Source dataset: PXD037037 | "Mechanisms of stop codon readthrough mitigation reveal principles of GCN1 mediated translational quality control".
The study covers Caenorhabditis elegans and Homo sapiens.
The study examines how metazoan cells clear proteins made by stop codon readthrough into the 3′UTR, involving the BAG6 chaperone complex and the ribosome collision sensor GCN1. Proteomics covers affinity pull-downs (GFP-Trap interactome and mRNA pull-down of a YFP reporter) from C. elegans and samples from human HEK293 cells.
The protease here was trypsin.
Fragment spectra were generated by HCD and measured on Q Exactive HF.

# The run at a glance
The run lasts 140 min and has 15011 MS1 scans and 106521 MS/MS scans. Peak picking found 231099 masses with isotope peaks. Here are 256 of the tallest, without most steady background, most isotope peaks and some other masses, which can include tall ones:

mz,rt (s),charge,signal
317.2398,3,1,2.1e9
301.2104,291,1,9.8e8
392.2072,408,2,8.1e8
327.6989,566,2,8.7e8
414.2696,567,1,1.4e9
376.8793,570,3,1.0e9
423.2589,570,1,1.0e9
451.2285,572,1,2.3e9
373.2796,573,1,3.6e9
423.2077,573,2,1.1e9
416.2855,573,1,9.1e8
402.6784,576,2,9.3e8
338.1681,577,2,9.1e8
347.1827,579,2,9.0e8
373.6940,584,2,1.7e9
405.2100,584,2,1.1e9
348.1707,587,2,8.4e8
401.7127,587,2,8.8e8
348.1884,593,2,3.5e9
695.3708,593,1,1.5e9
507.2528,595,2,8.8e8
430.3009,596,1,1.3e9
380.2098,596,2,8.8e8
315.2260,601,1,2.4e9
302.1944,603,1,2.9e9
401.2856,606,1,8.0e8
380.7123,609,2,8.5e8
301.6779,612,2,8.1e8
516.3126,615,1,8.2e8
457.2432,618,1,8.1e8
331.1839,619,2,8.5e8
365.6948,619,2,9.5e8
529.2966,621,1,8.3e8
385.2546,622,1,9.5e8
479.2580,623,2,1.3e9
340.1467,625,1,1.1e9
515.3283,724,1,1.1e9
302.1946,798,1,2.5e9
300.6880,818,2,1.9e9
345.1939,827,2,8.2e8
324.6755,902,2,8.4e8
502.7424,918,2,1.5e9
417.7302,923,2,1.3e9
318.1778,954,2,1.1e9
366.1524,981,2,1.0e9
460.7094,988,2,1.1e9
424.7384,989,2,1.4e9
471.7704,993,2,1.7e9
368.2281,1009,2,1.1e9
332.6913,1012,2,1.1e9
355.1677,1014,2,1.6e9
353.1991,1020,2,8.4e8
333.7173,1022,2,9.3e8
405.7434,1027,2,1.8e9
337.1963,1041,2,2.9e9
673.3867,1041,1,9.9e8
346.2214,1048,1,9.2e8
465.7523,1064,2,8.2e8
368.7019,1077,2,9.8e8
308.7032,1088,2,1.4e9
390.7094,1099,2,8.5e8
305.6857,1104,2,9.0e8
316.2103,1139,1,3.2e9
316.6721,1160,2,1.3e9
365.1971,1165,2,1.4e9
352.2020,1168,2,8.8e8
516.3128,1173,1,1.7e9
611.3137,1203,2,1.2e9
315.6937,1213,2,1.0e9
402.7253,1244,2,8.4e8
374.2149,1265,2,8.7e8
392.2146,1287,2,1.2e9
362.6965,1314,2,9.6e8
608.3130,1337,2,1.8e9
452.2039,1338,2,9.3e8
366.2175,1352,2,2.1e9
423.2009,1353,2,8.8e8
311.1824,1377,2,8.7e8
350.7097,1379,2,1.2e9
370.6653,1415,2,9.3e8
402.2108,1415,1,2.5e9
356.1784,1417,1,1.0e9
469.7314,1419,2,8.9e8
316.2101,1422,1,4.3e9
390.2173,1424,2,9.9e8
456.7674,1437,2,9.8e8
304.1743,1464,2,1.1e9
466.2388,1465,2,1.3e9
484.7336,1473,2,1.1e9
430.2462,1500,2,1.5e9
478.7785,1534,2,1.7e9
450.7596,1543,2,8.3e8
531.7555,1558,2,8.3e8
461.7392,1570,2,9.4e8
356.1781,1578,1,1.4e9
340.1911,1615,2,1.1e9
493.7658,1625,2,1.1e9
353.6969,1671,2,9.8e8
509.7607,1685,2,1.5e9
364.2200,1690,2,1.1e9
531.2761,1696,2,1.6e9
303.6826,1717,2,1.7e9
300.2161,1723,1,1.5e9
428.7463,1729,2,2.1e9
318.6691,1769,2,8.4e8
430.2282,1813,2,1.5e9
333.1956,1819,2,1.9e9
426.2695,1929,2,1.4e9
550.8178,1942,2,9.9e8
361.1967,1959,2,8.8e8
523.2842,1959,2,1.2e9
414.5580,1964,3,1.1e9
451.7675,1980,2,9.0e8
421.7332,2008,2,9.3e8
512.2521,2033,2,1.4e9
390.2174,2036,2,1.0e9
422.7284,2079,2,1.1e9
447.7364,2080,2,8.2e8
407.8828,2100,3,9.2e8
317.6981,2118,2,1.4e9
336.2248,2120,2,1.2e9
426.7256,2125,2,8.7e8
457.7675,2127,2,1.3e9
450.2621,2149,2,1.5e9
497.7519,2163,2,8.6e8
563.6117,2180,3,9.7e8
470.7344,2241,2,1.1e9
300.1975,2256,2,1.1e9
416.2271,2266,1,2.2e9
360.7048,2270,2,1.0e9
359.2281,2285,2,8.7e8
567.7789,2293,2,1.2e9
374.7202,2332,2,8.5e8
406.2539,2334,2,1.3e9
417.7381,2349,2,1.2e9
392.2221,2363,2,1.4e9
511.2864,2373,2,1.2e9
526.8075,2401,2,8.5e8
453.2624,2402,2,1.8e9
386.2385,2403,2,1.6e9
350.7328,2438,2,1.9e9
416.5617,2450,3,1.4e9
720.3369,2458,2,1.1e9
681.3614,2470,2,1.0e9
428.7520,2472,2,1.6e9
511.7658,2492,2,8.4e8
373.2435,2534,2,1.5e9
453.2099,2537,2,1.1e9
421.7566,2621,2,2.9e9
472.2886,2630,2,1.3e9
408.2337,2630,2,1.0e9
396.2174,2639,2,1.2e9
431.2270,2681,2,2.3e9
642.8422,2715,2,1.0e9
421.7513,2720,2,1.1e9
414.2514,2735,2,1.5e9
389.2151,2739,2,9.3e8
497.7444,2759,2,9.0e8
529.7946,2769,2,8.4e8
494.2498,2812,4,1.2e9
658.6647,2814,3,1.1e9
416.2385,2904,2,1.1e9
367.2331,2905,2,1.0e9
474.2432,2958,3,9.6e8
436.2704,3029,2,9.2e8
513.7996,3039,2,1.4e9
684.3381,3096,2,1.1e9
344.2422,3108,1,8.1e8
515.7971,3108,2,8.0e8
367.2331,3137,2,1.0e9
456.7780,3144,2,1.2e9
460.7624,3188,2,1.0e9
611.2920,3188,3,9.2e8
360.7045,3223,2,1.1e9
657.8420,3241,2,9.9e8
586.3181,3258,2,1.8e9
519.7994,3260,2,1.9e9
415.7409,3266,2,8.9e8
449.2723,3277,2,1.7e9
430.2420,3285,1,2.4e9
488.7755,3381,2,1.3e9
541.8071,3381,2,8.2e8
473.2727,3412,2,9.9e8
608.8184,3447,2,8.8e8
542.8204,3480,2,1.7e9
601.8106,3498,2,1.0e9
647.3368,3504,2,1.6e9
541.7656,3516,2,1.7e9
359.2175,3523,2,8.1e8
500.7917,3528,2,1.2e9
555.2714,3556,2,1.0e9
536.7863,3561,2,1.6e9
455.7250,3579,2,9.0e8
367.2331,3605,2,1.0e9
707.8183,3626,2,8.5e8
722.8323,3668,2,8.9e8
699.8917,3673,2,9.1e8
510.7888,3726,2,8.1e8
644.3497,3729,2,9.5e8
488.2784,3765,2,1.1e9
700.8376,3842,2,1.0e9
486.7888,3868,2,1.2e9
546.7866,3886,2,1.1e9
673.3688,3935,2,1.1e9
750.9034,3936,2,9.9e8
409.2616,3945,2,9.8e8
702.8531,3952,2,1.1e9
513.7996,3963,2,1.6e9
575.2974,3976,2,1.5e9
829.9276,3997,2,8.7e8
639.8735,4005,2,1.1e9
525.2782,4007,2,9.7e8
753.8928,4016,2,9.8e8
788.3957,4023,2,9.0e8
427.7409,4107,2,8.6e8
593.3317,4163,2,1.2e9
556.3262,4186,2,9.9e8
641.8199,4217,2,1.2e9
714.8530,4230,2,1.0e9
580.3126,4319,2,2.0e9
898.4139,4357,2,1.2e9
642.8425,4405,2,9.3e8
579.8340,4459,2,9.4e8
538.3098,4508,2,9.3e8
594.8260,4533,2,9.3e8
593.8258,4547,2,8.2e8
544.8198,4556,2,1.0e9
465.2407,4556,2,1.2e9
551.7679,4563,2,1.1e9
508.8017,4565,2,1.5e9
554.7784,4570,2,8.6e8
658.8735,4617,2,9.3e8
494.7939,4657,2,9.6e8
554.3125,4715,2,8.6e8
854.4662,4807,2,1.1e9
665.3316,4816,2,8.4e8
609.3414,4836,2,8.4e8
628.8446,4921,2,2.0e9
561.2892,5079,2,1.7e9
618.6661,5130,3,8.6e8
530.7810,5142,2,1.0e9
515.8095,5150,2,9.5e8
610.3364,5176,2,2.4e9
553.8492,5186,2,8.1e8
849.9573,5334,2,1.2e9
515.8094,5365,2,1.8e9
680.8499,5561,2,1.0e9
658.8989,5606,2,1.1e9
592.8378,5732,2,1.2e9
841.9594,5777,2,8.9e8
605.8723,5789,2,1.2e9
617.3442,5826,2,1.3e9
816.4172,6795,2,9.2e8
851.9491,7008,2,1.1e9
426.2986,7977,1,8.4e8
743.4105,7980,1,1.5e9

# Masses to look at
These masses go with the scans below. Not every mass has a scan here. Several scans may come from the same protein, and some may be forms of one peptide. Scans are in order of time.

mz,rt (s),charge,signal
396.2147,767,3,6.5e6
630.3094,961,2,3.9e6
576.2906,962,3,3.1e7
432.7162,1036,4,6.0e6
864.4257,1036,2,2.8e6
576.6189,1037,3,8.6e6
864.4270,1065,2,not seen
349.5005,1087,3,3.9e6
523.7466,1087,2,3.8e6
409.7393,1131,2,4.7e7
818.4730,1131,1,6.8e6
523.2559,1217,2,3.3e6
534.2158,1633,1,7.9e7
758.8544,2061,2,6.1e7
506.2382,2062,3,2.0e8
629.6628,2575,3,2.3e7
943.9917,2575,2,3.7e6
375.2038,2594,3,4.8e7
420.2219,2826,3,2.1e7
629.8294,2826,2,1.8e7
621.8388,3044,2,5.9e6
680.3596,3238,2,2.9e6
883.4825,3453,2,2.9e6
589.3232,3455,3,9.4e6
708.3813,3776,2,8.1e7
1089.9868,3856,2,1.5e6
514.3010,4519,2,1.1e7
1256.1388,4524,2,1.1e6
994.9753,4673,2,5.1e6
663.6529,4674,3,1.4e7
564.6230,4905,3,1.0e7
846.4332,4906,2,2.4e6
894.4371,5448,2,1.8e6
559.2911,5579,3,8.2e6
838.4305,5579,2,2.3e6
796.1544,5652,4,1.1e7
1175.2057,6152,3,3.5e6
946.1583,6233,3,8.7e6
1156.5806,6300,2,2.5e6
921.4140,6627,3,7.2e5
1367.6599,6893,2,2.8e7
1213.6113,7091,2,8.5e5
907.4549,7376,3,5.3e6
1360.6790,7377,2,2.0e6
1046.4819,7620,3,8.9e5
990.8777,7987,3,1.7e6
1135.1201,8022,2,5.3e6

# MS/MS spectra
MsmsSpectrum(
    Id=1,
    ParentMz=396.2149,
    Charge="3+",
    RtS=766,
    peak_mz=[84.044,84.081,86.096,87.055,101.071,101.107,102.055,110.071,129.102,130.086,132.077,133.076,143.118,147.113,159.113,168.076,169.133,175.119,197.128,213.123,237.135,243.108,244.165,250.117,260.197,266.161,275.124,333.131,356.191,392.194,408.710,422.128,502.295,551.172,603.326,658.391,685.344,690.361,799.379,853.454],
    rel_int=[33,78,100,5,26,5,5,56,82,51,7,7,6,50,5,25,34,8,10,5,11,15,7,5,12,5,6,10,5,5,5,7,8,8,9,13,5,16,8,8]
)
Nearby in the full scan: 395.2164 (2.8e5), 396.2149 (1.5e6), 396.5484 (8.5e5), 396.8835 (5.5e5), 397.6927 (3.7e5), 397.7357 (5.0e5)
Likeliest peptide: unassigned

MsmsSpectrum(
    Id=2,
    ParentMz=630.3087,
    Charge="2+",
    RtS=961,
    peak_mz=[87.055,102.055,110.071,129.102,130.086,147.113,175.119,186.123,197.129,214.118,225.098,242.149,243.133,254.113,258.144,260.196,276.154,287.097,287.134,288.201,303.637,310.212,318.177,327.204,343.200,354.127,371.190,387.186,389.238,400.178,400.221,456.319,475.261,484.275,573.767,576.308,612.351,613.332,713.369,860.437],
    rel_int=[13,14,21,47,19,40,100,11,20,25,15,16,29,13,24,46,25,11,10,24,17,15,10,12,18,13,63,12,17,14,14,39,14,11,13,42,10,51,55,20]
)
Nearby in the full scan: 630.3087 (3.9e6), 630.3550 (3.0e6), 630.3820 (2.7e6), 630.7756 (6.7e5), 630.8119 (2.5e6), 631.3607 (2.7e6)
Likeliest peptide: LGNDFHTNK(cm)R
Certainty: fair, 75%
Fragment annotation: {"87.055": "imm N", "110.071": "imm H", "175.119": "y1", "287.097": "internal-GND", "400.178": "b4", "475.261": "y3", "573.767": "y9^2", "576.308": "y4", "713.369": "y5", "860.437": "y6"}

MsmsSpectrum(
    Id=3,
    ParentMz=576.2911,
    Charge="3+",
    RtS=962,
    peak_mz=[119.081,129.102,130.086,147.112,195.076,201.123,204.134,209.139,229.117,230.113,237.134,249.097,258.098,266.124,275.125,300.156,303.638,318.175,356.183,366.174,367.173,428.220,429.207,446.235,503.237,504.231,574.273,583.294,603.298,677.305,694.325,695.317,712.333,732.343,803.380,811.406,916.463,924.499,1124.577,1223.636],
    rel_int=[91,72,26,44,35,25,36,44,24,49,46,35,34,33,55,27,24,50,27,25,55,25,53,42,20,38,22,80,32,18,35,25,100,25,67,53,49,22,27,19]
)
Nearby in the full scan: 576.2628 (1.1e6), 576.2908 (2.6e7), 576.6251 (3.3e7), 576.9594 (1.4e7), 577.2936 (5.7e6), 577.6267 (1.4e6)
Likeliest peptide: TQHHVEALVEHQNGK
Certainty: firm, 99%
Fragment annotation: {"129.102": "y1-H2O", "130.086": "y1-NH3", "147.112": "y1", "201.123": "internal-VE-CO", "204.134": "y2", "209.139": "internal-HV-CO", "229.117": "internal-VE", "230.113": "b2", "237.134": "internal-HV", "266.124": "internal-QH", "275.125": "internal-HH", "300.156": "internal-VEA", "318.175": "y3", "366.174": "internal-HVE", "367.173": "b3", "429.207": "y4-NH3", "446.235": "y4", "503.237": "internal-HHVE", "504.231": "b4", "583.294": "y5", "603.298": "b5", "694.325": "y6-H2O", "695.317": "y6-NH3", "712.333": "y6", "732.343": "b6", "803.380": "b7", "811.406": "y7", "916.463": "b8", "924.499": "y8", "1124.577": "y10", "1223.636": "y11"}

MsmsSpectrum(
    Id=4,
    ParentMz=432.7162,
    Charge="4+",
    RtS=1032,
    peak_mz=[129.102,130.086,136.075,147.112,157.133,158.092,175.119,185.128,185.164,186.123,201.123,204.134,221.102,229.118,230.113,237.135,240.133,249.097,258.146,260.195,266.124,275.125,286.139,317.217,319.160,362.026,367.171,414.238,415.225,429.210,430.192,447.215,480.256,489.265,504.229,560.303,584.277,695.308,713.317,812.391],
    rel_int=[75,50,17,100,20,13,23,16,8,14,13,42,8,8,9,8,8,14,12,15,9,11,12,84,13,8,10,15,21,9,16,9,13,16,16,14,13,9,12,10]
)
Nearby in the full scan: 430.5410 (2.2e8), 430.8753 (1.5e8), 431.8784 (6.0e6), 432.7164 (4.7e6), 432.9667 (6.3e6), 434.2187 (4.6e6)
Against scan 3, the neutral mass is about 0.98 Da heavier. The peaks in common include that scan's b2, b3, b4, y1 and y2. Moved by the same mass: that scan's y3 to 319.160, y4 to 447.215, y5 to 584.277, y6 to 713.317, y7 to 812.391.
Likeliest peptide: TQHHVEALVEHQN(deam)GK
Certainty: firm, 99%
Fragment annotation: {"129.102": "y1-H2O", "130.086": "y1-NH3", "147.112": "y1", "186.123": "y2-H2O", "204.134": "y2", "230.113": "b2", "319.160": "y3", "367.171": "b3", "429.210": "y4-H2O", "430.192": "y4-NH3", "447.215": "y4", "504.229": "b4", "584.277": "y5", "695.308": "y6-H2O", "713.317": "y6", "812.391": "y7"}

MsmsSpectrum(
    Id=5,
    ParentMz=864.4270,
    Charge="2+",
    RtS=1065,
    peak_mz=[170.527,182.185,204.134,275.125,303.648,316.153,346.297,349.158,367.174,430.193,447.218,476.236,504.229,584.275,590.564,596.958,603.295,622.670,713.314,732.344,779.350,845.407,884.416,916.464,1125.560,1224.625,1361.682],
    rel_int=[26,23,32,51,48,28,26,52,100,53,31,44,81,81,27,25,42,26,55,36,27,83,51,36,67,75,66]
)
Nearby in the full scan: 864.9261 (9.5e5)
The same neutral mass as scan 4, in a different charge state. Recurring here: scan 4's b3, b4, y2, y4, y5 and y6.
Likeliest peptide: TQHHVEALVEHQN(deam)GK
Certainty: good, 90%
Alternatives: TQHHVEALVEHQ(deam)NGK (speculative, 10%)
Too few site-determining ions to place the modification firmly.
Fragment annotation for the leading candidate: {"204.134": "y2", "275.125": "internal-HH", "349.158": "b3-H2O", "367.174": "b3", "430.193": "y4-NH3", "447.218": "y4", "476.236": "a4", "504.229": "b4", "584.275": "y5", "603.295": "b5", "713.314": "y6", "732.344": "b6", "916.464": "b8", "1125.560": "y10", "1224.625": "y11", "1361.682": "y12"}

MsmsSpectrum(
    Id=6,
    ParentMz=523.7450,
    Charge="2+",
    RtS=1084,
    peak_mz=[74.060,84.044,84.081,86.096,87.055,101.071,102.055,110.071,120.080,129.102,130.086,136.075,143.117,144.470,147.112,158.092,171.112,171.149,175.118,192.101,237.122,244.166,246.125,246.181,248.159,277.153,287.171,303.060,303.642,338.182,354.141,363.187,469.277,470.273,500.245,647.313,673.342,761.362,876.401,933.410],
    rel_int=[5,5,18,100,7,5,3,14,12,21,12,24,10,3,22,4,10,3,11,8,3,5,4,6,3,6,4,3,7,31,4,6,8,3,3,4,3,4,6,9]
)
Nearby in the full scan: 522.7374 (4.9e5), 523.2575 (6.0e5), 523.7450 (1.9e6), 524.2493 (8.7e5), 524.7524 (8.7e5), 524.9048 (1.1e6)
Likeliest peptide: LGNDFHTN(deam)K
Certainty: firm, 98%
Fragment annotation: {"74.060": "imm T", "84.081": "imm K-NH3", "86.096": "imm L/I", "87.055": "imm N", "110.071": "imm H", "120.080": "imm F", "129.102": "y1-H2O", "130.086": "y1-NH3", "143.117": "a2", "147.112": "y1", "171.112": "b2", "354.141": "internal-HTN(deam)", "363.187": "y3", "500.245": "y4", "647.313": "y5", "933.410": "y8"}

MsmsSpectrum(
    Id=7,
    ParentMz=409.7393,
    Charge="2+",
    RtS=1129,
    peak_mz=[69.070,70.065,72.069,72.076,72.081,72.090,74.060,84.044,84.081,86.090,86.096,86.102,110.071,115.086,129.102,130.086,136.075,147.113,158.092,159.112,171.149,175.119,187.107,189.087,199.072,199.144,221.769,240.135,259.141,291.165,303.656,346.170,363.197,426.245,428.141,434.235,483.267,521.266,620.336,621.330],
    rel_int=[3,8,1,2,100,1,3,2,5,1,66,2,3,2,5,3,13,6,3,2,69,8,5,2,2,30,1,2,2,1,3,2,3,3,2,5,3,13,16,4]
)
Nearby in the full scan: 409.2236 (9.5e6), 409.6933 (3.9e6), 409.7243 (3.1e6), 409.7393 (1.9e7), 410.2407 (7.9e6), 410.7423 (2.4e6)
Likeliest peptide: VVVSASTR
Certainty: firm, 99%
Fragment annotation: {"72.081": "imm V", "74.060": "imm T", "158.092": "y1-NH3", "159.112": "internal-VS-CO", "171.149": "a2", "175.119": "y1", "187.107": "internal-VS", "189.087": "internal-ST", "199.144": "b2", "259.141": "y2-NH3", "346.170": "y3-NH3", "363.197": "y3", "434.235": "y4", "521.266": "y5", "620.336": "y6"}

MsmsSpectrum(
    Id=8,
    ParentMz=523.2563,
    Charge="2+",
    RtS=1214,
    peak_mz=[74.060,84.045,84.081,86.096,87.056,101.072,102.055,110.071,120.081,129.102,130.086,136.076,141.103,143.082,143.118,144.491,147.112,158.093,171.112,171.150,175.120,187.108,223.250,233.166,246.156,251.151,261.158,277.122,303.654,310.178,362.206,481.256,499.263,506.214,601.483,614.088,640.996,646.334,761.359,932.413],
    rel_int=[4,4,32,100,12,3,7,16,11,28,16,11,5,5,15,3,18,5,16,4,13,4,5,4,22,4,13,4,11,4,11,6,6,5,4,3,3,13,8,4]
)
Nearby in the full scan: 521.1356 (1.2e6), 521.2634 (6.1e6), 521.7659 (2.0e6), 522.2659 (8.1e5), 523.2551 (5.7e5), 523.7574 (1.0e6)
Against scan 6, this peptide measures about 0.98 Da lighter. The peaks in common include that scan's b2 and y1. Shifted by that mass: scan 6's y3 to 362.206, y4 to 499.263, y5 to 646.334, y8 to 932.413.
Likeliest peptide: LGNDFHTNK
Certainty: firm, 99%
Fragment annotation: {"74.060": "imm T", "84.081": "imm K-NH3", "86.096": "imm L/I", "87.056": "imm N", "110.071": "imm H", "120.081": "imm F", "129.102": "y1-H2O", "130.086": "y1-NH3", "143.118": "a2", "147.112": "y1", "171.112": "b2", "261.158": "y2", "362.206": "y3", "481.256": "y4-H2O", "499.263": "y4", "646.334": "y5", "761.359": "y6", "932.413": "y8"}

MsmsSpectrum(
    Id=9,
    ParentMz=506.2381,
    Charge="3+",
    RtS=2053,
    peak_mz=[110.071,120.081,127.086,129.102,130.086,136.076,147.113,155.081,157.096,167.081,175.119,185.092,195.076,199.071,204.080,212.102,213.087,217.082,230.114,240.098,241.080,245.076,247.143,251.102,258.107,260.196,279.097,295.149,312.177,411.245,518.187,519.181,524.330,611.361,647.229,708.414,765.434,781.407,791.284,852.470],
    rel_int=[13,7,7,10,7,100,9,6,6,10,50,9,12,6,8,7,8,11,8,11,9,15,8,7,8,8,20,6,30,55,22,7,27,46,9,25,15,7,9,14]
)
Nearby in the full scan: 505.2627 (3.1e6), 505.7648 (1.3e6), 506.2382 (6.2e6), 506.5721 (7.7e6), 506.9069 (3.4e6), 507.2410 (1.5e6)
Likeliest peptide: QEYDESGPSIVHR
Certainty: firm, 99%
Fragment annotation: {"110.071": "imm H", "127.086": "internal-GP-CO", "136.076": "imm Y", "155.081": "internal-GP", "157.096": "internal-PS-CO", "167.081": "internal-PS-H2O", "175.119": "y1", "185.092": "internal-PS", "199.071": "internal-ES-H2O", "217.082": "internal-ES", "230.114": "a2", "240.098": "b2-H2O", "241.080": "b2-NH3", "245.076": "internal-DE", "251.102": "internal-YD-CO", "258.107": "b2", "279.097": "internal-YD", "295.149": "y2-NH3", "312.177": "y2", "411.245": "y3", "518.187": "b4-H2O", "524.330": "y4", "611.361": "y5", "647.229": "b5-H2O", "708.414": "y6", "765.434": "y7", "791.284": "b7-H2O", "852.470": "y8"}

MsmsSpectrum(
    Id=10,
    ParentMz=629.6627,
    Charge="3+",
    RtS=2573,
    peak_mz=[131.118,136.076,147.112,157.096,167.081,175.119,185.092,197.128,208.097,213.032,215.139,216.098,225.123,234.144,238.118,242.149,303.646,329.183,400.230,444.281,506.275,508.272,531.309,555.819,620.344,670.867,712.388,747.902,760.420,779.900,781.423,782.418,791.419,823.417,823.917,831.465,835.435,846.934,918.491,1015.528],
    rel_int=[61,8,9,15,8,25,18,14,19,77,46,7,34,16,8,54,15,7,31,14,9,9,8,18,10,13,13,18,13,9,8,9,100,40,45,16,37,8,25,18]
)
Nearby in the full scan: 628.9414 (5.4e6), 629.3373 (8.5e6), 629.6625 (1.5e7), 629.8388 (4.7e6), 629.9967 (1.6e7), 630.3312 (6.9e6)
Likeliest peptide: LQSAM(ox)TEGGVVLREPQR
Certainty: good, 90%
Fragment annotation: {"175.119": "y1", "225.123": "b2-NH3", "242.149": "b2", "329.183": "b3", "400.230": "y3", "555.819": "y10^2", "620.344": "y11^2", "670.867": "y12^2", "747.902": "y14-CH4SO^2", "779.900": "y14^2", "781.423": "y6-NH3", "791.419": "y15-CH4SO^2", "823.417": "y15^2", "823.917": "y15^2 M+1"}
Probable second peptide in the scan: EIPSATQSPISK (2+), giving y1 147.112, y2 234.144, y4 444.281, y5 531.309, y7 760.420, y9 918.491

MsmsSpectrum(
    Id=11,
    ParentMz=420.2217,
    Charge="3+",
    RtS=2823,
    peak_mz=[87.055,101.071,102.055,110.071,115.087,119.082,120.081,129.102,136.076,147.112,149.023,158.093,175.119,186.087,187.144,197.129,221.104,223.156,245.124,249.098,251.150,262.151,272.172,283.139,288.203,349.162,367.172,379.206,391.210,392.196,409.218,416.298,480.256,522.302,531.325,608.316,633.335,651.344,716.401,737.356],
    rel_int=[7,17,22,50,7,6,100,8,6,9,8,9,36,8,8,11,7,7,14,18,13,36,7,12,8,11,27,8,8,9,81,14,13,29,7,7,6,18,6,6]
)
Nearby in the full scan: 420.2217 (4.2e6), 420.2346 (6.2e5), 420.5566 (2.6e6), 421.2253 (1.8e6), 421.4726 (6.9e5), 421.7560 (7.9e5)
Likeliest peptide: TQHLQELFSR
Certainty: firm, 99%
Fragment annotation: {"101.071": "imm Q", "102.055": "imm E", "110.071": "imm H", "120.081": "imm F", "158.093": "y1-NH3", "175.119": "y1", "223.156": "internal-HL-CO", "245.124": "y2-NH3", "251.150": "internal-HL", "262.151": "y2", "349.162": "b3-H2O", "367.172": "b3", "379.206": "internal-QHL", "391.210": "y3-H2O", "392.196": "y3-NH3", "409.218": "y3", "480.256": "b4", "522.302": "y4", "608.316": "b5", "633.335": "y5-H2O", "651.344": "y5", "737.356": "b6"}

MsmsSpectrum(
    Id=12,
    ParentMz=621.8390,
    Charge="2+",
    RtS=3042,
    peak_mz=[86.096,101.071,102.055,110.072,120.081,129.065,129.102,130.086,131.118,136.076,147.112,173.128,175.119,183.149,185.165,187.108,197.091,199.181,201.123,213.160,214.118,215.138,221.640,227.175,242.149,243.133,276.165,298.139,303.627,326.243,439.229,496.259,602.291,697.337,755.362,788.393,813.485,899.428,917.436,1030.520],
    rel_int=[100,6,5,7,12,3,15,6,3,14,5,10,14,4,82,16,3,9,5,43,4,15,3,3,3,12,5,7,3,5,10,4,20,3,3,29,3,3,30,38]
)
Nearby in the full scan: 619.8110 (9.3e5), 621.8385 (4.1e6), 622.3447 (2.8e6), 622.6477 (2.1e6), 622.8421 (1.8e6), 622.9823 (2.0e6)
Likeliest peptide: VIIEK(cm)YYTR
Certainty: fair, 65%
Alternatives: VLIEK(cm)YYTR (speculative, 10%)
I/L variants: identical fragment masses.
Fragment annotation for the leading candidate: {"86.096": "imm L/I", "102.055": "imm E", "136.076": "imm Y", "175.119": "y1", "185.165": "a2", "199.181": "internal-II-CO", "213.160": "b2", "215.138": "internal-IE-CO", "227.175": "internal-II", "243.133": "internal-IE", "276.165": "y2", "326.243": "b3", "439.229": "y3", "602.291": "y4", "788.393": "y5", "899.428": "y6-H2O", "917.436": "y6", "1030.520": "y7"}

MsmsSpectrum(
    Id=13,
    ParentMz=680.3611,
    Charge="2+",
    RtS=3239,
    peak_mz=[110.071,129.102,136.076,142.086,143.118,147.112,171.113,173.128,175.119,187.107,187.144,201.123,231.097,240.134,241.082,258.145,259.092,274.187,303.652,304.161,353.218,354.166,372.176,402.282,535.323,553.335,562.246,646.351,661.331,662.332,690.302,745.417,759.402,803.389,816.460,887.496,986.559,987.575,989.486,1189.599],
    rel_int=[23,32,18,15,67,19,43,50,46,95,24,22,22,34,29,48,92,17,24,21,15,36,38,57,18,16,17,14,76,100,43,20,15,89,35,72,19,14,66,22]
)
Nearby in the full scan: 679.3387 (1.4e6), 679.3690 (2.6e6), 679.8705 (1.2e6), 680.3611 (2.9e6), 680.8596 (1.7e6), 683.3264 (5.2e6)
Likeliest peptide: GISIK(cm)LQEEER
Certainty: fair, 75%
Fragment annotation: {"143.118": "a2", "171.113": "b2", "175.119": "y1", "240.134": "b3-H2O", "258.145": "b3", "304.161": "y2", "353.218": "b4-H2O", "562.246": "y4", "690.302": "y5", "803.389": "y6", "989.486": "y7", "1189.599": "y9"}

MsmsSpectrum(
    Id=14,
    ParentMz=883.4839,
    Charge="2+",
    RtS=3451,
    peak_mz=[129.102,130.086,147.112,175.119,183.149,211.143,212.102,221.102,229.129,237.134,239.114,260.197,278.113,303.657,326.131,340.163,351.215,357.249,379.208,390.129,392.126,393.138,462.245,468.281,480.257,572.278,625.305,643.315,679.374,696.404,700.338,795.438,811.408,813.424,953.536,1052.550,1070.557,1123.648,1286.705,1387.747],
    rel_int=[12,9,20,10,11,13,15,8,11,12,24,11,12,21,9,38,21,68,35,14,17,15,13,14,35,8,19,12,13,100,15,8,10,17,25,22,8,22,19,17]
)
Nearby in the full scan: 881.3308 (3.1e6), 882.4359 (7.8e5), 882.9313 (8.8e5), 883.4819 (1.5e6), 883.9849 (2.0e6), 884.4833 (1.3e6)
Likeliest peptide: AAVHTYGIASVPNQPLK
Certainty: firm, 99%
Fragment annotation: {"129.102": "y1-H2O", "130.086": "y1-NH3", "147.112": "y1", "183.149": "internal-PL-CO", "211.143": "internal-PL", "212.102": "internal-PN", "221.102": "internal-HT-H2O", "237.134": "internal-VH", "239.114": "internal-HT", "260.197": "y2", "340.163": "internal-PNQ", "351.215": "a4", "357.249": "y3", "379.208": "b4", "462.245": "b5-H2O", "468.281": "y4-NH3", "480.257": "b5", "625.305": "b6-H2O", "643.315": "b6", "679.374": "y6-NH3", "696.404": "y6", "700.338": "b7", "813.424": "b8", "953.536": "y9", "1052.550": "b11-H2O", "1070.557": "b11", "1123.648": "y11", "1286.705": "y12", "1387.747": "y13"}

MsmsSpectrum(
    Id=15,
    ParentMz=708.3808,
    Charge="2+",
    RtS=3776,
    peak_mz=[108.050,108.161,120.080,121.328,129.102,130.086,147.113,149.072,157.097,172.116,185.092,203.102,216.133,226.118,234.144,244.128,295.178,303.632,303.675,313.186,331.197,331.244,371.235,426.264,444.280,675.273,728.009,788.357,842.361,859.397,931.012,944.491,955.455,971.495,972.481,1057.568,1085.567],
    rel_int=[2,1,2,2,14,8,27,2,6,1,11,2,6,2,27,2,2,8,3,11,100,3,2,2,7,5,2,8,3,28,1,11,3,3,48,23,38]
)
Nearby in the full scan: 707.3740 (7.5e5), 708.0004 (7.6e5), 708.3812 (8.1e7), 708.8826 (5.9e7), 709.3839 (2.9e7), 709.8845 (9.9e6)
Likeliest peptide: unknown

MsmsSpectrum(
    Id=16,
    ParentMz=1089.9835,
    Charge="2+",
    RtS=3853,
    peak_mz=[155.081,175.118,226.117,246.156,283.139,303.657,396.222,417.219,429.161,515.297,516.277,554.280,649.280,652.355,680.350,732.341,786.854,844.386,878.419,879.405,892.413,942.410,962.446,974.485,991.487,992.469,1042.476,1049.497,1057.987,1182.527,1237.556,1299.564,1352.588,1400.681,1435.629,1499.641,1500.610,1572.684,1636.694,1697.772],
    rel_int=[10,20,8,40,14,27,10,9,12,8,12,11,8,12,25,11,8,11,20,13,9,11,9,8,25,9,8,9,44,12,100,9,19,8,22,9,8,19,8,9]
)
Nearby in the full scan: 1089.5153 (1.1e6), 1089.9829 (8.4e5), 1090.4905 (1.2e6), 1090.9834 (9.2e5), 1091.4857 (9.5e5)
Likeliest peptide: GPQLFHM(ox)DPSGTFVQC(cam)DAR
Certainty: firm, 99%
Fragment annotation: {"155.081": "b2", "175.118": "y1", "226.117": "internal-PQ", "246.156": "y2", "283.139": "b3", "396.222": "b4", "649.280": "y5", "652.355": "a6", "680.350": "b6", "878.419": "b8-CH4SO", "942.410": "b8", "1057.987": "precursor-CH4SO^2", "1237.556": "y11", "1352.588": "y12", "1435.629": "y13-CH4SO", "1499.641": "y13", "1572.684": "y14-CH4SO", "1636.694": "y14"}

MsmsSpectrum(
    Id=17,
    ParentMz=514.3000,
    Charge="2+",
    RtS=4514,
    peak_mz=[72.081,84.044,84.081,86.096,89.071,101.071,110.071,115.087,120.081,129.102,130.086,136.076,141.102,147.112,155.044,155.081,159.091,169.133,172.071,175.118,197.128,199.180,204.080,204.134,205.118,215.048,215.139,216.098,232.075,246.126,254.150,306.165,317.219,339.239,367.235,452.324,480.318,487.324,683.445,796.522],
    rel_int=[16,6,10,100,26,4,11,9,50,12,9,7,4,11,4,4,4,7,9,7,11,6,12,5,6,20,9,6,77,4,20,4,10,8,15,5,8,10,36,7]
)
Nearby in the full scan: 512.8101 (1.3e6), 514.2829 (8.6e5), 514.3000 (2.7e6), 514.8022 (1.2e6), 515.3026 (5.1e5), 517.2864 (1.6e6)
Likeliest peptide: AC(cam)IPVGLLGK
Certainty: firm, 99%
Fragment annotation: {"72.081": "imm V", "84.081": "imm K-NH3", "86.096": "imm L/I", "129.102": "y1-H2O", "130.086": "y1-NH3", "147.112": "y1", "169.133": "internal-PV-CO", "197.128": "internal-PV", "204.080": "a2", "204.134": "y2", "232.075": "b2", "254.150": "internal-PVG", "317.219": "y3", "367.235": "internal-IPVG", "480.318": "internal-PVGLL", "487.324": "y5", "683.445": "y7", "796.522": "y8"}

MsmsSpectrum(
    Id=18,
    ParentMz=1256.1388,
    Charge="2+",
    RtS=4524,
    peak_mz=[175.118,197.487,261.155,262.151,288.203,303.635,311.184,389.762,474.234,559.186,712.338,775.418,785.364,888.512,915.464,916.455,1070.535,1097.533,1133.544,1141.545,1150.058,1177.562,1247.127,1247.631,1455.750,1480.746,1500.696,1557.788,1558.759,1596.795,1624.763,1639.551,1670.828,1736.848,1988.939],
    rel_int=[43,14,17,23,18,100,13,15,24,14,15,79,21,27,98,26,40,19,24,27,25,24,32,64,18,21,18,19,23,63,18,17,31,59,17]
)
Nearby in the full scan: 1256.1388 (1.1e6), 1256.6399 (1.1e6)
Likeliest peptide: LVPGRHDIAFVEFDNEVQAGAAR
Certainty: good, 90%
Fragment annotation: {"175.118": "y1", "311.184": "internal-PGR", "775.418": "b7", "888.512": "b8", "915.464": "y9", "1133.544": "b21^2", "1141.545": "y21-NH3^2", "1150.058": "y21^2", "1177.562": "y11", "1247.127": "precursor-H2O^2", "1247.631": "precursor-NH3^2", "1596.795": "b14", "1736.848": "y16", "1988.939": "y18"}

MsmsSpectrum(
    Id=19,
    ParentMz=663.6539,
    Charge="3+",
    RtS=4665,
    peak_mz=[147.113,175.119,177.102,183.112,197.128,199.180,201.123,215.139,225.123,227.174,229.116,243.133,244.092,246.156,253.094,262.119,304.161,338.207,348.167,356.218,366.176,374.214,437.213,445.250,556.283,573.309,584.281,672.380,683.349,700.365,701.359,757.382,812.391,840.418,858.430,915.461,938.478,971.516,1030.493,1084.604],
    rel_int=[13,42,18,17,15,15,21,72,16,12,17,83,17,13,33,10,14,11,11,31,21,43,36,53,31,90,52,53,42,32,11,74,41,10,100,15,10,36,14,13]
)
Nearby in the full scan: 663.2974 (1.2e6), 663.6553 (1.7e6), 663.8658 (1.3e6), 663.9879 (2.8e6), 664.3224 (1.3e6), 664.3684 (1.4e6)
Relative to scan 18, the neutral mass is about 522.32 Da lighter. Recurring here: that scan's y1 and y9. Shifted by that mass: that scan's b7 to 253.094 (b2 here).
Likeliest peptide: HDIAFVEFDNEVQAGAAR
Certainty: firm, 99%
Fragment annotation: {"175.119": "y1", "201.123": "internal-DI-CO", "229.116": "internal-DI", "244.092": "internal-NE", "246.156": "y2", "253.094": "b2", "348.167": "b3-H2O", "366.176": "b3", "374.214": "y4", "437.213": "b4", "445.250": "y5", "556.283": "y6-NH3", "573.309": "y6", "584.281": "b5", "672.380": "y7", "683.349": "b6", "812.391": "b7", "915.461": "y9", "1030.493": "y10"}

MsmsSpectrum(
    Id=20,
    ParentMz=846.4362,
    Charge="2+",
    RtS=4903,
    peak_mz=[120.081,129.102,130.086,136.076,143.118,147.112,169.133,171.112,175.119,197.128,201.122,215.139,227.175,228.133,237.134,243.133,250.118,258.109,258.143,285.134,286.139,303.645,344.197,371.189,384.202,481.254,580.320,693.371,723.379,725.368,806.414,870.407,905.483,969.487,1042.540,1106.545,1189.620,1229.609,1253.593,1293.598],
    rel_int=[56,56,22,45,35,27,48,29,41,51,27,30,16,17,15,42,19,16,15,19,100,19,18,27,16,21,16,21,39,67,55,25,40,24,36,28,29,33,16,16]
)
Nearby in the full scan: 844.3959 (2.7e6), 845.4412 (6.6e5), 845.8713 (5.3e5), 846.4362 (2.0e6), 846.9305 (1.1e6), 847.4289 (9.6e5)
Likeliest peptide: IEPVFHVM(ox)GFSVTGR
Certainty: good, 90%
Fragment annotation: {"120.081": "imm F", "175.119": "y1", "215.139": "a2", "243.133": "b2", "258.143": "internal-VTG", "344.197": "internal-PVF", "384.202": "internal-VFH", "481.254": "internal-PVFH", "580.320": "internal-PVFHV", "693.371": "y13-CH4SO^2", "723.379": "b6", "725.368": "y13^2", "806.414": "y8-CH4SO", "870.407": "y8", "905.483": "y9-CH4SO", "969.487": "b8", "1042.540": "y10-CH4SO", "1106.545": "y10", "1253.593": "y11"}

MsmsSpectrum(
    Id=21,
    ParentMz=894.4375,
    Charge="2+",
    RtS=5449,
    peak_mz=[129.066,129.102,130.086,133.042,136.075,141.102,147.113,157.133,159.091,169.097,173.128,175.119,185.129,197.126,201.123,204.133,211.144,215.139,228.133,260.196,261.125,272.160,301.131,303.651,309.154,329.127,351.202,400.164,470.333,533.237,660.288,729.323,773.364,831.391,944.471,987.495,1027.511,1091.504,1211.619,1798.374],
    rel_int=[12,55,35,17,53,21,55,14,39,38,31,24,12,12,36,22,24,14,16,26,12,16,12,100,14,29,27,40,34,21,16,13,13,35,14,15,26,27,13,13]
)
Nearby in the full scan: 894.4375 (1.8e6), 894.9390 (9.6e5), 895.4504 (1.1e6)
Likeliest peptide: IAPAC(cam)AIM(ox)ISTYEFGK
Certainty: good, 90%
Fragment annotation: {"129.102": "y1-H2O", "130.086": "y1-NH3", "133.042": "imm C(cam)", "136.075": "imm Y", "147.113": "y1", "157.133": "a2", "185.129": "b2", "204.133": "y2", "329.127": "internal-PAC(cam)", "351.202": "y3", "400.164": "internal-APAC(cam)", "660.288": "internal-PAC(cam)AIM(ox)", "831.391": "y7", "944.471": "y8", "1027.511": "y9-CH4SO", "1091.504": "y9"}

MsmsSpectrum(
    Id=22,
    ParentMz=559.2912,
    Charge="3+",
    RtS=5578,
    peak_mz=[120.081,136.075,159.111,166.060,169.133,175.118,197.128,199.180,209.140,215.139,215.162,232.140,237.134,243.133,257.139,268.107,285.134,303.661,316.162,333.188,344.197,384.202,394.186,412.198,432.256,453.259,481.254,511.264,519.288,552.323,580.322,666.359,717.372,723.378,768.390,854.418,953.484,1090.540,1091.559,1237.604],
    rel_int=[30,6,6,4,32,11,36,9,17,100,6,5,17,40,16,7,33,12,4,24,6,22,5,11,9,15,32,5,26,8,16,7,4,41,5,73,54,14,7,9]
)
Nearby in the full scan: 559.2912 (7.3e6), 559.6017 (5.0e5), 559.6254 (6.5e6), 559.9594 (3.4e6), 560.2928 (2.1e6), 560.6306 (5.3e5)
Relative to scan 20, the neutral mass is about 16.01 Da lighter. Shared peaks include scan 20's b2, b6 and y1. Moved by the same mass, divided by the ion's charge: scan 20's b8 to 953.484, y8 to 854.418, y10 to 1090.540, y11 to 1237.604, y13^2 to 717.372.
Likeliest peptide: IEPVFHVMGFSVTGR
Certainty: firm, 99%
Fragment annotation: {"120.081": "imm F", "169.133": "internal-PV-CO", "175.118": "y1", "197.128": "internal-PV", "209.140": "internal-HV-CO", "215.139": "a2", "232.140": "y2", "237.134": "internal-HV", "243.133": "b2", "257.139": "internal-FH-CO", "285.134": "internal-FH", "316.162": "y3-NH3", "333.188": "y3", "344.197": "internal-PVF", "384.202": "internal-VFH", "432.256": "y4", "481.254": "internal-PVFH", "519.288": "y5", "580.322": "internal-PVFHV", "666.359": "y6", "717.372": "y13^2", "723.378": "b6", "854.418": "y8", "953.484": "b8", "1090.540": "y10", "1237.604": "y11"}

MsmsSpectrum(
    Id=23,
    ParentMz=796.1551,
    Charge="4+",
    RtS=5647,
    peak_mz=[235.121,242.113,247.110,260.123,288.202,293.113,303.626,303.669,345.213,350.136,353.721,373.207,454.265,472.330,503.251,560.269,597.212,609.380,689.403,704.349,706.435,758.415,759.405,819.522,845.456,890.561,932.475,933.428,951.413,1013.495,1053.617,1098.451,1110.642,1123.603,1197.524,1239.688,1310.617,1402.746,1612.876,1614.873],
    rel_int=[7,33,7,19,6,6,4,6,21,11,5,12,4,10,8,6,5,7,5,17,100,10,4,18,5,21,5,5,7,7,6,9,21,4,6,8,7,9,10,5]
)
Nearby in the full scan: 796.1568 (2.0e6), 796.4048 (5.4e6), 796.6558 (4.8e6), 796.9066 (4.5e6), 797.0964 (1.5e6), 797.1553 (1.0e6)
Likeliest peptide: TTGIVM(ox)D(-h2o)SGDGVTHTVPIYEGYALPHAILR
Certainty: speculative, 15%
Alternatives: TTGIVM(ox)DSGD(-h2o)GVTHTVPIYEGYALPHAILR (speculative, 15%)
Too few site-determining ions to place the modification firmly.
Fragment annotation for the leading candidate: {"242.113": "b3-H2O", "247.110": "internal-VM(ox)", "260.123": "b3", "288.202": "y2", "293.113": "internal-YE", "345.213": "y6-NH3^2", "350.136": "internal-YEG", "353.721": "y6^2", "373.207": "b4", "454.265": "b5-H2O", "472.330": "y4", "503.251": "internal-PIYE", "560.269": "internal-PIYEG", "609.380": "y5", "689.403": "y6-NH3", "706.435": "y6", "758.415": "y13^2", "819.522": "y7", "890.561": "y8", "1053.617": "y9", "1110.642": "y10", "1239.688": "y11", "1402.746": "y12", "1612.876": "y14"}

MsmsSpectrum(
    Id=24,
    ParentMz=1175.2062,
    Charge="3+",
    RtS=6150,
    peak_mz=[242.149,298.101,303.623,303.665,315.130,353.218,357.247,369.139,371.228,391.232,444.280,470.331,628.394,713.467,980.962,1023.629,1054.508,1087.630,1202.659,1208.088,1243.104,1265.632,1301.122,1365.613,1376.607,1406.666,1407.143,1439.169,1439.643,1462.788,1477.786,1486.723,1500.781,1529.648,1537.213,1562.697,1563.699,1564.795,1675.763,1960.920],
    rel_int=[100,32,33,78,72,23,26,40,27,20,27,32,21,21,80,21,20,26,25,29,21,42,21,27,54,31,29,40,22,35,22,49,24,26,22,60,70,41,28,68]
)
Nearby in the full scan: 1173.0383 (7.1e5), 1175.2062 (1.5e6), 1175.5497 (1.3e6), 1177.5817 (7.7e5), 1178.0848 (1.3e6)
Likeliest peptide: GQEAGGFFEDASQYDEN(deam)LSFQDM(ox)NLSRPLLK
Certainty: tentative, 50%
Alternatives: GQEAGGFFEDASQ(deam)YDENLSFQDM(ox)NLSRPLLK (speculative, 30%)
Too few site-determining ions to place the modification firmly.
Fragment annotation for the leading candidate: {"298.101": "b3-NH3", "315.130": "b3", "369.139": "b4-NH3", "470.331": "y4", "713.467": "y6", "1023.629": "y9-CH4SO", "1087.630": "y9", "1202.659": "y10", "1208.088": "y20^2", "1301.122": "y22^2", "1439.169": "y24^2", "1477.786": "y12", "1564.795": "y13"}

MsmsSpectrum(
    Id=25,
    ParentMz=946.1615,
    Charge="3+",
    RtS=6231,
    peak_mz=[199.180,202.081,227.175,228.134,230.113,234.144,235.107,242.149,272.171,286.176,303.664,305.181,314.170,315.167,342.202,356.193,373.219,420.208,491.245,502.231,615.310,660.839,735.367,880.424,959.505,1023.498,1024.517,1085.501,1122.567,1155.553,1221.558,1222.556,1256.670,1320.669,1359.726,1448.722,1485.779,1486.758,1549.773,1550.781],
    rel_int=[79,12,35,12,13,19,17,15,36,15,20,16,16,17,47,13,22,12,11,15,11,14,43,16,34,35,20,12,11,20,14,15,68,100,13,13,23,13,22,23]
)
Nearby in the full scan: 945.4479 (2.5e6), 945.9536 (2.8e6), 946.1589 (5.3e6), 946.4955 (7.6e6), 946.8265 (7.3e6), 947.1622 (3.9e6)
Likeliest peptide: LLDFGSLSNLQVTQPTVGM(ox)NFK(cam)TPR
Certainty: speculative, 35%
Fragment annotation: {"199.180": "a2", "202.081": "internal-SN", "227.175": "b2", "228.134": "internal-NL", "230.113": "internal-TQ", "242.149": "internal-LQ", "272.171": "y2", "315.167": "internal-LSN", "342.202": "b3", "356.193": "y3-NH3", "373.219": "y3", "502.231": "internal-PTVGM(ox)", "615.310": "b6-H2O", "660.839": "y11^2", "959.505": "y8-CH4SO", "1023.498": "y8", "1122.567": "y9", "1256.670": "y11-CH4SO", "1320.669": "y11", "1448.722": "y12", "1485.779": "y13-CH4SO", "1549.773": "y13", "1550.781": "y13 M+1"}

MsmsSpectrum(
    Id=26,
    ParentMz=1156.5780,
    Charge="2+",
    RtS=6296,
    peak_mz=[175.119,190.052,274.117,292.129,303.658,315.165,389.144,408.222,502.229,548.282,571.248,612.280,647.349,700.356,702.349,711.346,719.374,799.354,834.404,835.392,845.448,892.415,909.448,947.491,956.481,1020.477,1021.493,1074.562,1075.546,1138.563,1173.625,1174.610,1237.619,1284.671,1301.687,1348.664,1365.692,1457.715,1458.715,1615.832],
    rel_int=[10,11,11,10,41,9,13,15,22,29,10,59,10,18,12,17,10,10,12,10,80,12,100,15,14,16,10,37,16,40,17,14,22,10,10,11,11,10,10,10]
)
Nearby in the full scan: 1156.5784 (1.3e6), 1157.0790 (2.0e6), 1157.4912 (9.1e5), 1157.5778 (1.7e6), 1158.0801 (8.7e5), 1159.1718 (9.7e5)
Likeliest peptide: LDFGSLSNLQVTQPTVGM(ox)NFK
Certainty: good, 90%
Fragment annotation: {"274.117": "internal-FGS-H2O", "292.129": "internal-FGS", "315.165": "internal-LSN", "408.222": "y3", "502.229": "b5-H2O", "548.282": "y5-CH4SO", "612.280": "y5", "647.349": "y6-CH4SO", "702.349": "b7-H2O", "711.346": "y6", "834.404": "b8", "845.448": "y8-CH4SO", "892.415": "y8-NH3", "909.448": "y8", "947.491": "b9", "1020.477": "y9-NH3", "1074.562": "y10-CH4SO", "1075.546": "b10", "1138.563": "y10", "1173.625": "y11-CH4SO", "1174.610": "b11", "1237.619": "y11", "1301.687": "y12-CH4SO", "1348.664": "y12-NH3", "1365.692": "y12"}

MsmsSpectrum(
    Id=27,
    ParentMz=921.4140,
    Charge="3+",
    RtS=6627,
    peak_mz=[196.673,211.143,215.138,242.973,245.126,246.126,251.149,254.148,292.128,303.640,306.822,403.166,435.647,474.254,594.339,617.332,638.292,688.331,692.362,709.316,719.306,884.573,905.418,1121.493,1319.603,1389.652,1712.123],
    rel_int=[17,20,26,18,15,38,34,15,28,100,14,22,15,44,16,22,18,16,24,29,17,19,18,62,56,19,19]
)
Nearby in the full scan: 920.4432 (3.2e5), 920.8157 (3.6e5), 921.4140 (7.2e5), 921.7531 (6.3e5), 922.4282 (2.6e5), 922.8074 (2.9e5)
Likeliest peptide: C(cam)LEAGINFM(ox)VYQPTPWEAASDSMK selected as M+1
Certainty: good, 90%
Fragment annotation: {"246.126": "a2", "403.166": "b3", "638.292": "y6", "709.316": "y7", "905.418": "b8", "1121.493": "y10", "1319.603": "y12"}

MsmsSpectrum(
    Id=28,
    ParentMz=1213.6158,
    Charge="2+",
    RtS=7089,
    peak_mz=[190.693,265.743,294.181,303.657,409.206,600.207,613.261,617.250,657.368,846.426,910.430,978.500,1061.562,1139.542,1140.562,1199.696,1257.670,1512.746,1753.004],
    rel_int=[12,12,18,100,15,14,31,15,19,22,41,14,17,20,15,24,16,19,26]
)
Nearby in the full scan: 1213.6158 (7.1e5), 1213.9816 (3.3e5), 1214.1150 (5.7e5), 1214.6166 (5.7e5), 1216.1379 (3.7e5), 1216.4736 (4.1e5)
Likeliest peptide: LLDFGSLSNLQVTQPTVGM(ox)N(deam)FK
Certainty: tentative, 60%
Fragment annotation: {"294.181": "y2", "409.206": "y3", "613.261": "y5", "846.426": "y8-CH4SO", "910.430": "y8", "1139.542": "y10"}

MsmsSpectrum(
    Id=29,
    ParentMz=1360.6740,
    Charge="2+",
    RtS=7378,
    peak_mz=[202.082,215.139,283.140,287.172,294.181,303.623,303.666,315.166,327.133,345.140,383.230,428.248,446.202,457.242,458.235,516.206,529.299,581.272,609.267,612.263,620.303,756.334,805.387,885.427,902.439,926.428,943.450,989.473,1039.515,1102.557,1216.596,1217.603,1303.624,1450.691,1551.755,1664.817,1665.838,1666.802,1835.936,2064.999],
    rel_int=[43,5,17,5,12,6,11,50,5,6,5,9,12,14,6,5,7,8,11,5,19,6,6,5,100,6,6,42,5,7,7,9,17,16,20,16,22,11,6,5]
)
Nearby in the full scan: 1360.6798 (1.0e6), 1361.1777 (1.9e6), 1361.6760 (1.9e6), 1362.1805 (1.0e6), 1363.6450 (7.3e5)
Likeliest peptide: SNLLTQDNGILTFSNLSPGQYYFK
Certainty: firm, 99%
Fragment annotation: {"202.082": "b2", "215.139": "internal-LT", "283.140": "internal-PGQ", "287.172": "a3", "294.181": "y2", "315.166": "b3", "327.133": "internal-YY", "345.140": "internal-TQD", "428.248": "b4", "446.202": "internal-PGQY", "457.242": "y3", "529.299": "b5", "609.267": "internal-PGQYY", "620.303": "y4", "756.334": "internal-PGQYYF", "805.387": "y6", "885.427": "y7-NH3", "902.439": "y7", "926.428": "b9-NH3", "943.450": "b9", "989.473": "y8", "1039.515": "b10-NH3", "1102.557": "y9", "1216.596": "y10", "1217.603": "y10 M+1", "1303.624": "y11", "1450.691": "y12", "1551.755": "y13", "1664.817": "y14"}

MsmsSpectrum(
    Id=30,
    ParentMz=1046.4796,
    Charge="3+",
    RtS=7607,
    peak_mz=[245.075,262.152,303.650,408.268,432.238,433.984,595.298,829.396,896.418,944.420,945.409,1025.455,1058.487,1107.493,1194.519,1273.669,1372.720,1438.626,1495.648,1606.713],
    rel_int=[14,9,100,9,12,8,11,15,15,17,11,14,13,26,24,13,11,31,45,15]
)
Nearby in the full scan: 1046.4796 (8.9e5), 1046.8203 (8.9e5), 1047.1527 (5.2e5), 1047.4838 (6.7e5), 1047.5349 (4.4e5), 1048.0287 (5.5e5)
Likeliest peptide: MTKPPVQEM(ox)VDELQGPFSYDFSYWAR
Certainty: tentative, 45%
Alternatives: M(ox)TKPPVQEMVDELQGPFSYDFSYWAR (tentative, 40%)
Too few site-determining ions to place the modification firmly.
Fragment annotation for the leading candidate: {"245.075": "internal-DE", "432.238": "y3", "595.298": "y4", "829.396": "y6", "944.420": "y7", "1058.487": "b9", "1107.493": "y8", "1194.519": "y9", "1438.626": "y11", "1495.648": "y12", "1606.713": "y13-NH3"}

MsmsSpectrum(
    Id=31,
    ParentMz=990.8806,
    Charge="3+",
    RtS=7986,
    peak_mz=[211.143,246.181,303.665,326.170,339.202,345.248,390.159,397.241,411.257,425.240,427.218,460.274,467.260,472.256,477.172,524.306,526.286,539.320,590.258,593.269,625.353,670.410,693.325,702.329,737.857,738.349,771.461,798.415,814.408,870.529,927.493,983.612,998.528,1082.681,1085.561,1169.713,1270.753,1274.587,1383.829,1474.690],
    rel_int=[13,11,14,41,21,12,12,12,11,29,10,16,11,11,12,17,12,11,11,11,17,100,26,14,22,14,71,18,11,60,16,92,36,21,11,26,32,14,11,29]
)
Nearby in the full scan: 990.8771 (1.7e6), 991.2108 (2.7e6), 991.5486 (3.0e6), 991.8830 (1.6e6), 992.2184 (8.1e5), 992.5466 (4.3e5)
Likeliest peptide: VTPLQQM(ox)LASC(cam)TGAILTSVIVTPLDVVK
Certainty: firm, 99%
Fragment annotation: {"211.143": "internal-PL", "246.181": "y2", "326.170": "internal-PLD", "339.202": "internal-PLQ", "345.248": "y3", "411.257": "b4", "425.240": "internal-PLDV", "427.218": "internal-TPLD", "460.274": "y4", "467.260": "internal-PLQQ", "524.306": "internal-PLDVV", "539.320": "b5", "670.410": "y6", "771.461": "y7", "814.408": "b7", "870.529": "y8", "927.493": "b8", "983.612": "y9", "998.528": "b9", "1082.681": "y10", "1085.561": "b10", "1169.713": "y11", "1270.753": "y12", "1383.829": "y13", "1474.690": "b14"}

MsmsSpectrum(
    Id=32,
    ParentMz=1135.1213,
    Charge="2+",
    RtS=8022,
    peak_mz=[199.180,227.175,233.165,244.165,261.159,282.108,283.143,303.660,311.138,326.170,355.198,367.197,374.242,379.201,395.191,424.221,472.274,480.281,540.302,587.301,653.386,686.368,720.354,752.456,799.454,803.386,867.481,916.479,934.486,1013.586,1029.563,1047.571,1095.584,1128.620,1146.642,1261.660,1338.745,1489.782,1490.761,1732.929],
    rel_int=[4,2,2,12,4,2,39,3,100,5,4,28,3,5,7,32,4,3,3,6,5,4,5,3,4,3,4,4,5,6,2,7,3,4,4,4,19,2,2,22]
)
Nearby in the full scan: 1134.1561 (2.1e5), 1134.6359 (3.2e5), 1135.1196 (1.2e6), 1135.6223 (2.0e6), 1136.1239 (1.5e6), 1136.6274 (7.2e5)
Likeliest peptide: YFILPD(-h2o)SLPLDTLLVDVEPK
Certainty: fair, 75%
Alternatives: YFILPDS(-h2o)LPLDTLLVDVEPK (speculative, 10%)
Too few site-determining ions to place the modification firmly.
Fragment annotation for the leading candidate: {"199.180": "internal-IL-CO", "227.175": "internal-IL", "233.165": "internal-FI-CO", "244.165": "y2", "261.159": "internal-FI", "282.108": "internal-PD(-h2o)S", "283.143": "a2", "311.138": "b2", "326.170": "internal-PLD", "355.198": "y3-H2O", "374.242": "internal-FIL", "395.191": "internal-LPD(-h2o)S", "424.221": "b3", "472.274": "y4", "540.302": "internal-PLDTL", "587.301": "y5", "653.386": "internal-PLDTLL", "686.368": "y6", "799.454": "y7", "1013.586": "y9", "1128.620": "y10", "1338.745": "y12", "1732.929": "y16"}

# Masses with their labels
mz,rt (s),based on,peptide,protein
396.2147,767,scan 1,unknown,-
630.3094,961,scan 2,LGNDFHTNK(cm)R (uncertain),"RPS17, if the peptide is right"
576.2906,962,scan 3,TQHHVEALVEHQNGK,MRPL18
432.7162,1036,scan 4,TQHHVEALVEHQN(deam)GK,MRPL18
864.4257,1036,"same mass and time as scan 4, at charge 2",TQHHVEALVEHQN(deam)GK,MRPL18
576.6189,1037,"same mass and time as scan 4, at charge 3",TQHHVEALVEHQN(deam)GK,MRPL18
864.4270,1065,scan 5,TQHHVEALVEHQN(deam)GK (site uncertain),MRPL18
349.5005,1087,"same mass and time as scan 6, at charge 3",LGNDFHTN(deam)K,RPS17
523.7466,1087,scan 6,LGNDFHTN(deam)K,RPS17
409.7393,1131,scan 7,VVVSASTR,MRPL18
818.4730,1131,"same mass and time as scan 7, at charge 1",VVVSASTR,MRPL18
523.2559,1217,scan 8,LGNDFHTNK,RPS17
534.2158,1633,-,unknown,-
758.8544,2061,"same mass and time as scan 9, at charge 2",QEYDESGPSIVHR,ACTG1 (or a close relative)
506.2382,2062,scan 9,QEYDESGPSIVHR,ACTG1 (or a close relative)
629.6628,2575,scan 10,LQSAM(ox)TEGGVVLREPQR,MRPL18
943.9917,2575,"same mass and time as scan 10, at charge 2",LQSAM(ox)TEGGVVLREPQR,MRPL18
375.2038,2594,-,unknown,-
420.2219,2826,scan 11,TQHLQELFSR,DDX20
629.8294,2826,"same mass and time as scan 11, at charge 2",TQHLQELFSR,DDX20
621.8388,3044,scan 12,VIIEK(cm)YYTR (uncertain),"RPS17 (or a close relative), if the peptide is right"
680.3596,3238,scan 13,GISIK(cm)LQEEER (uncertain),"RPS17 (or a close relative), if the peptide is right"
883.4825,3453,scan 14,AAVHTYGIASVPNQPLK,DDX20
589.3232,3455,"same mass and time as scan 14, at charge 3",AAVHTYGIASVPNQPLK,DDX20
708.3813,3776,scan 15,unknown,-
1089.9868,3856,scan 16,GPQLFHM(ox)DPSGTFVQC(cam)DAR,PSMA5
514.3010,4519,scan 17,AC(cam)IPVGLLGK,DDX27
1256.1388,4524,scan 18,LVPGRHDIAFVEFDNEVQAGAAR,SNRPA
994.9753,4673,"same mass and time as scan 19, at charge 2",HDIAFVEFDNEVQAGAAR,SNRPA
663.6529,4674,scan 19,HDIAFVEFDNEVQAGAAR,SNRPA
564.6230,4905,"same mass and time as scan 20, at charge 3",IEPVFHVM(ox)GFSVTGR,NOMO2 (or a close relative)
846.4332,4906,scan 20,IEPVFHVM(ox)GFSVTGR,NOMO2 (or a close relative)
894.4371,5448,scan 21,IAPAC(cam)AIM(ox)ISTYEFGK,SLC25A40
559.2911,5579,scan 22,IEPVFHVMGFSVTGR,NOMO2 (or a close relative)
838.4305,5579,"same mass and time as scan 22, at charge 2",IEPVFHVMGFSVTGR,NOMO2 (or a close relative)
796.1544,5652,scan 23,TTGIVM(ox)D(-h2o)SGDGVTHTVPIYEGYALPHAILR (only a guess),"ACTG1 (or a close relative), if the peptide is right"
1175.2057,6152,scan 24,GQEAGGFFEDASQYDEN(deam)LSFQDM(ox)NLSRPLLK (uncertain),"DDX27, if the peptide is right"
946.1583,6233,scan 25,LLDFGSLSNLQVTQPTVGM(ox)NFK(cam)TPR (only a guess),"RPS17, if the peptide is right"
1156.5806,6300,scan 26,LDFGSLSNLQVTQPTVGM(ox)NFK,RPS17
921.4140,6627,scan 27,C(cam)LEAGINFM(ox)VYQPTPWEAASDSMK selected as M+1,MRPL18
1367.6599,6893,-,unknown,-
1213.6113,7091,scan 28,LLDFGSLSNLQVTQPTVGM(ox)N(deam)FK (uncertain),"RPS17, if the peptide is right"
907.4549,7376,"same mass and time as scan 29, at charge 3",SNLLTQDNGILTFSNLSPGQYYFK,NOMO2 (or a close relative)
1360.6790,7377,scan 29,SNLLTQDNGILTFSNLSPGQYYFK,NOMO2 (or a close relative)
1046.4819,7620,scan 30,MTKPPVQEM(ox)VDELQGPFSYDFSYWAR (site uncertain),NOMO2 (or a close relative)
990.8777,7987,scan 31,VTPLQQM(ox)LASC(cam)TGAILTSVIVTPLDVVK,SLC25A40
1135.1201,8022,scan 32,YFILPD(-h2o)SLPLDTLLVDVEPK (site uncertain),SNRPD1

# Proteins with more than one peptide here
- Scans 3, 4, 5, 7, 10 and 27: 4 peptides of Large ribosomal subunit protein uL18m (MRPL18, Q9H0U6, Homo sapiens). These scans cover residues 86-108, 136-159 and 161-177 of its 180 residues.
- Scans 6, 8 and 26: 2 peptides of Small ribosomal subunit protein eS17 (RPS17, P08708, Homo sapiens). These scans cover residues 24-32 and 109-129 of its 135 residues. Scans 2, 12, 13, 25 and 28 may belong here too.
- Scans 11 and 14: 2 peptides of Probable ATP-dependent RNA helicase DDX20 (DDX20, Q9UHI6, Homo sapiens). These scans cover residues 297-306 and 457-473 of its 824 residues.
- Scans 18 and 19: 2 peptides of U1 small nuclear ribonucleoprotein A (SNRPA, P09012, Homo sapiens). These scans cover residues 239-261 of its 282 residues.
- Scans 20, 22, 29 and 30: 3 peptides of BOS complex subunit NOMO2 (NOMO2, Q5JPE7, Homo sapiens). These scans cover residues 320-334, 733-758 and 904-927 of its 1267 residues. Each could also come from a close relative.
- Scans 21 and 31: 2 peptides of Mitochondrial glutathione transporter SLC25A40 (SLC25A40, Q8TBP6, Homo sapiens). These scans cover residues 13-40 and 310-325 of its 338 residues.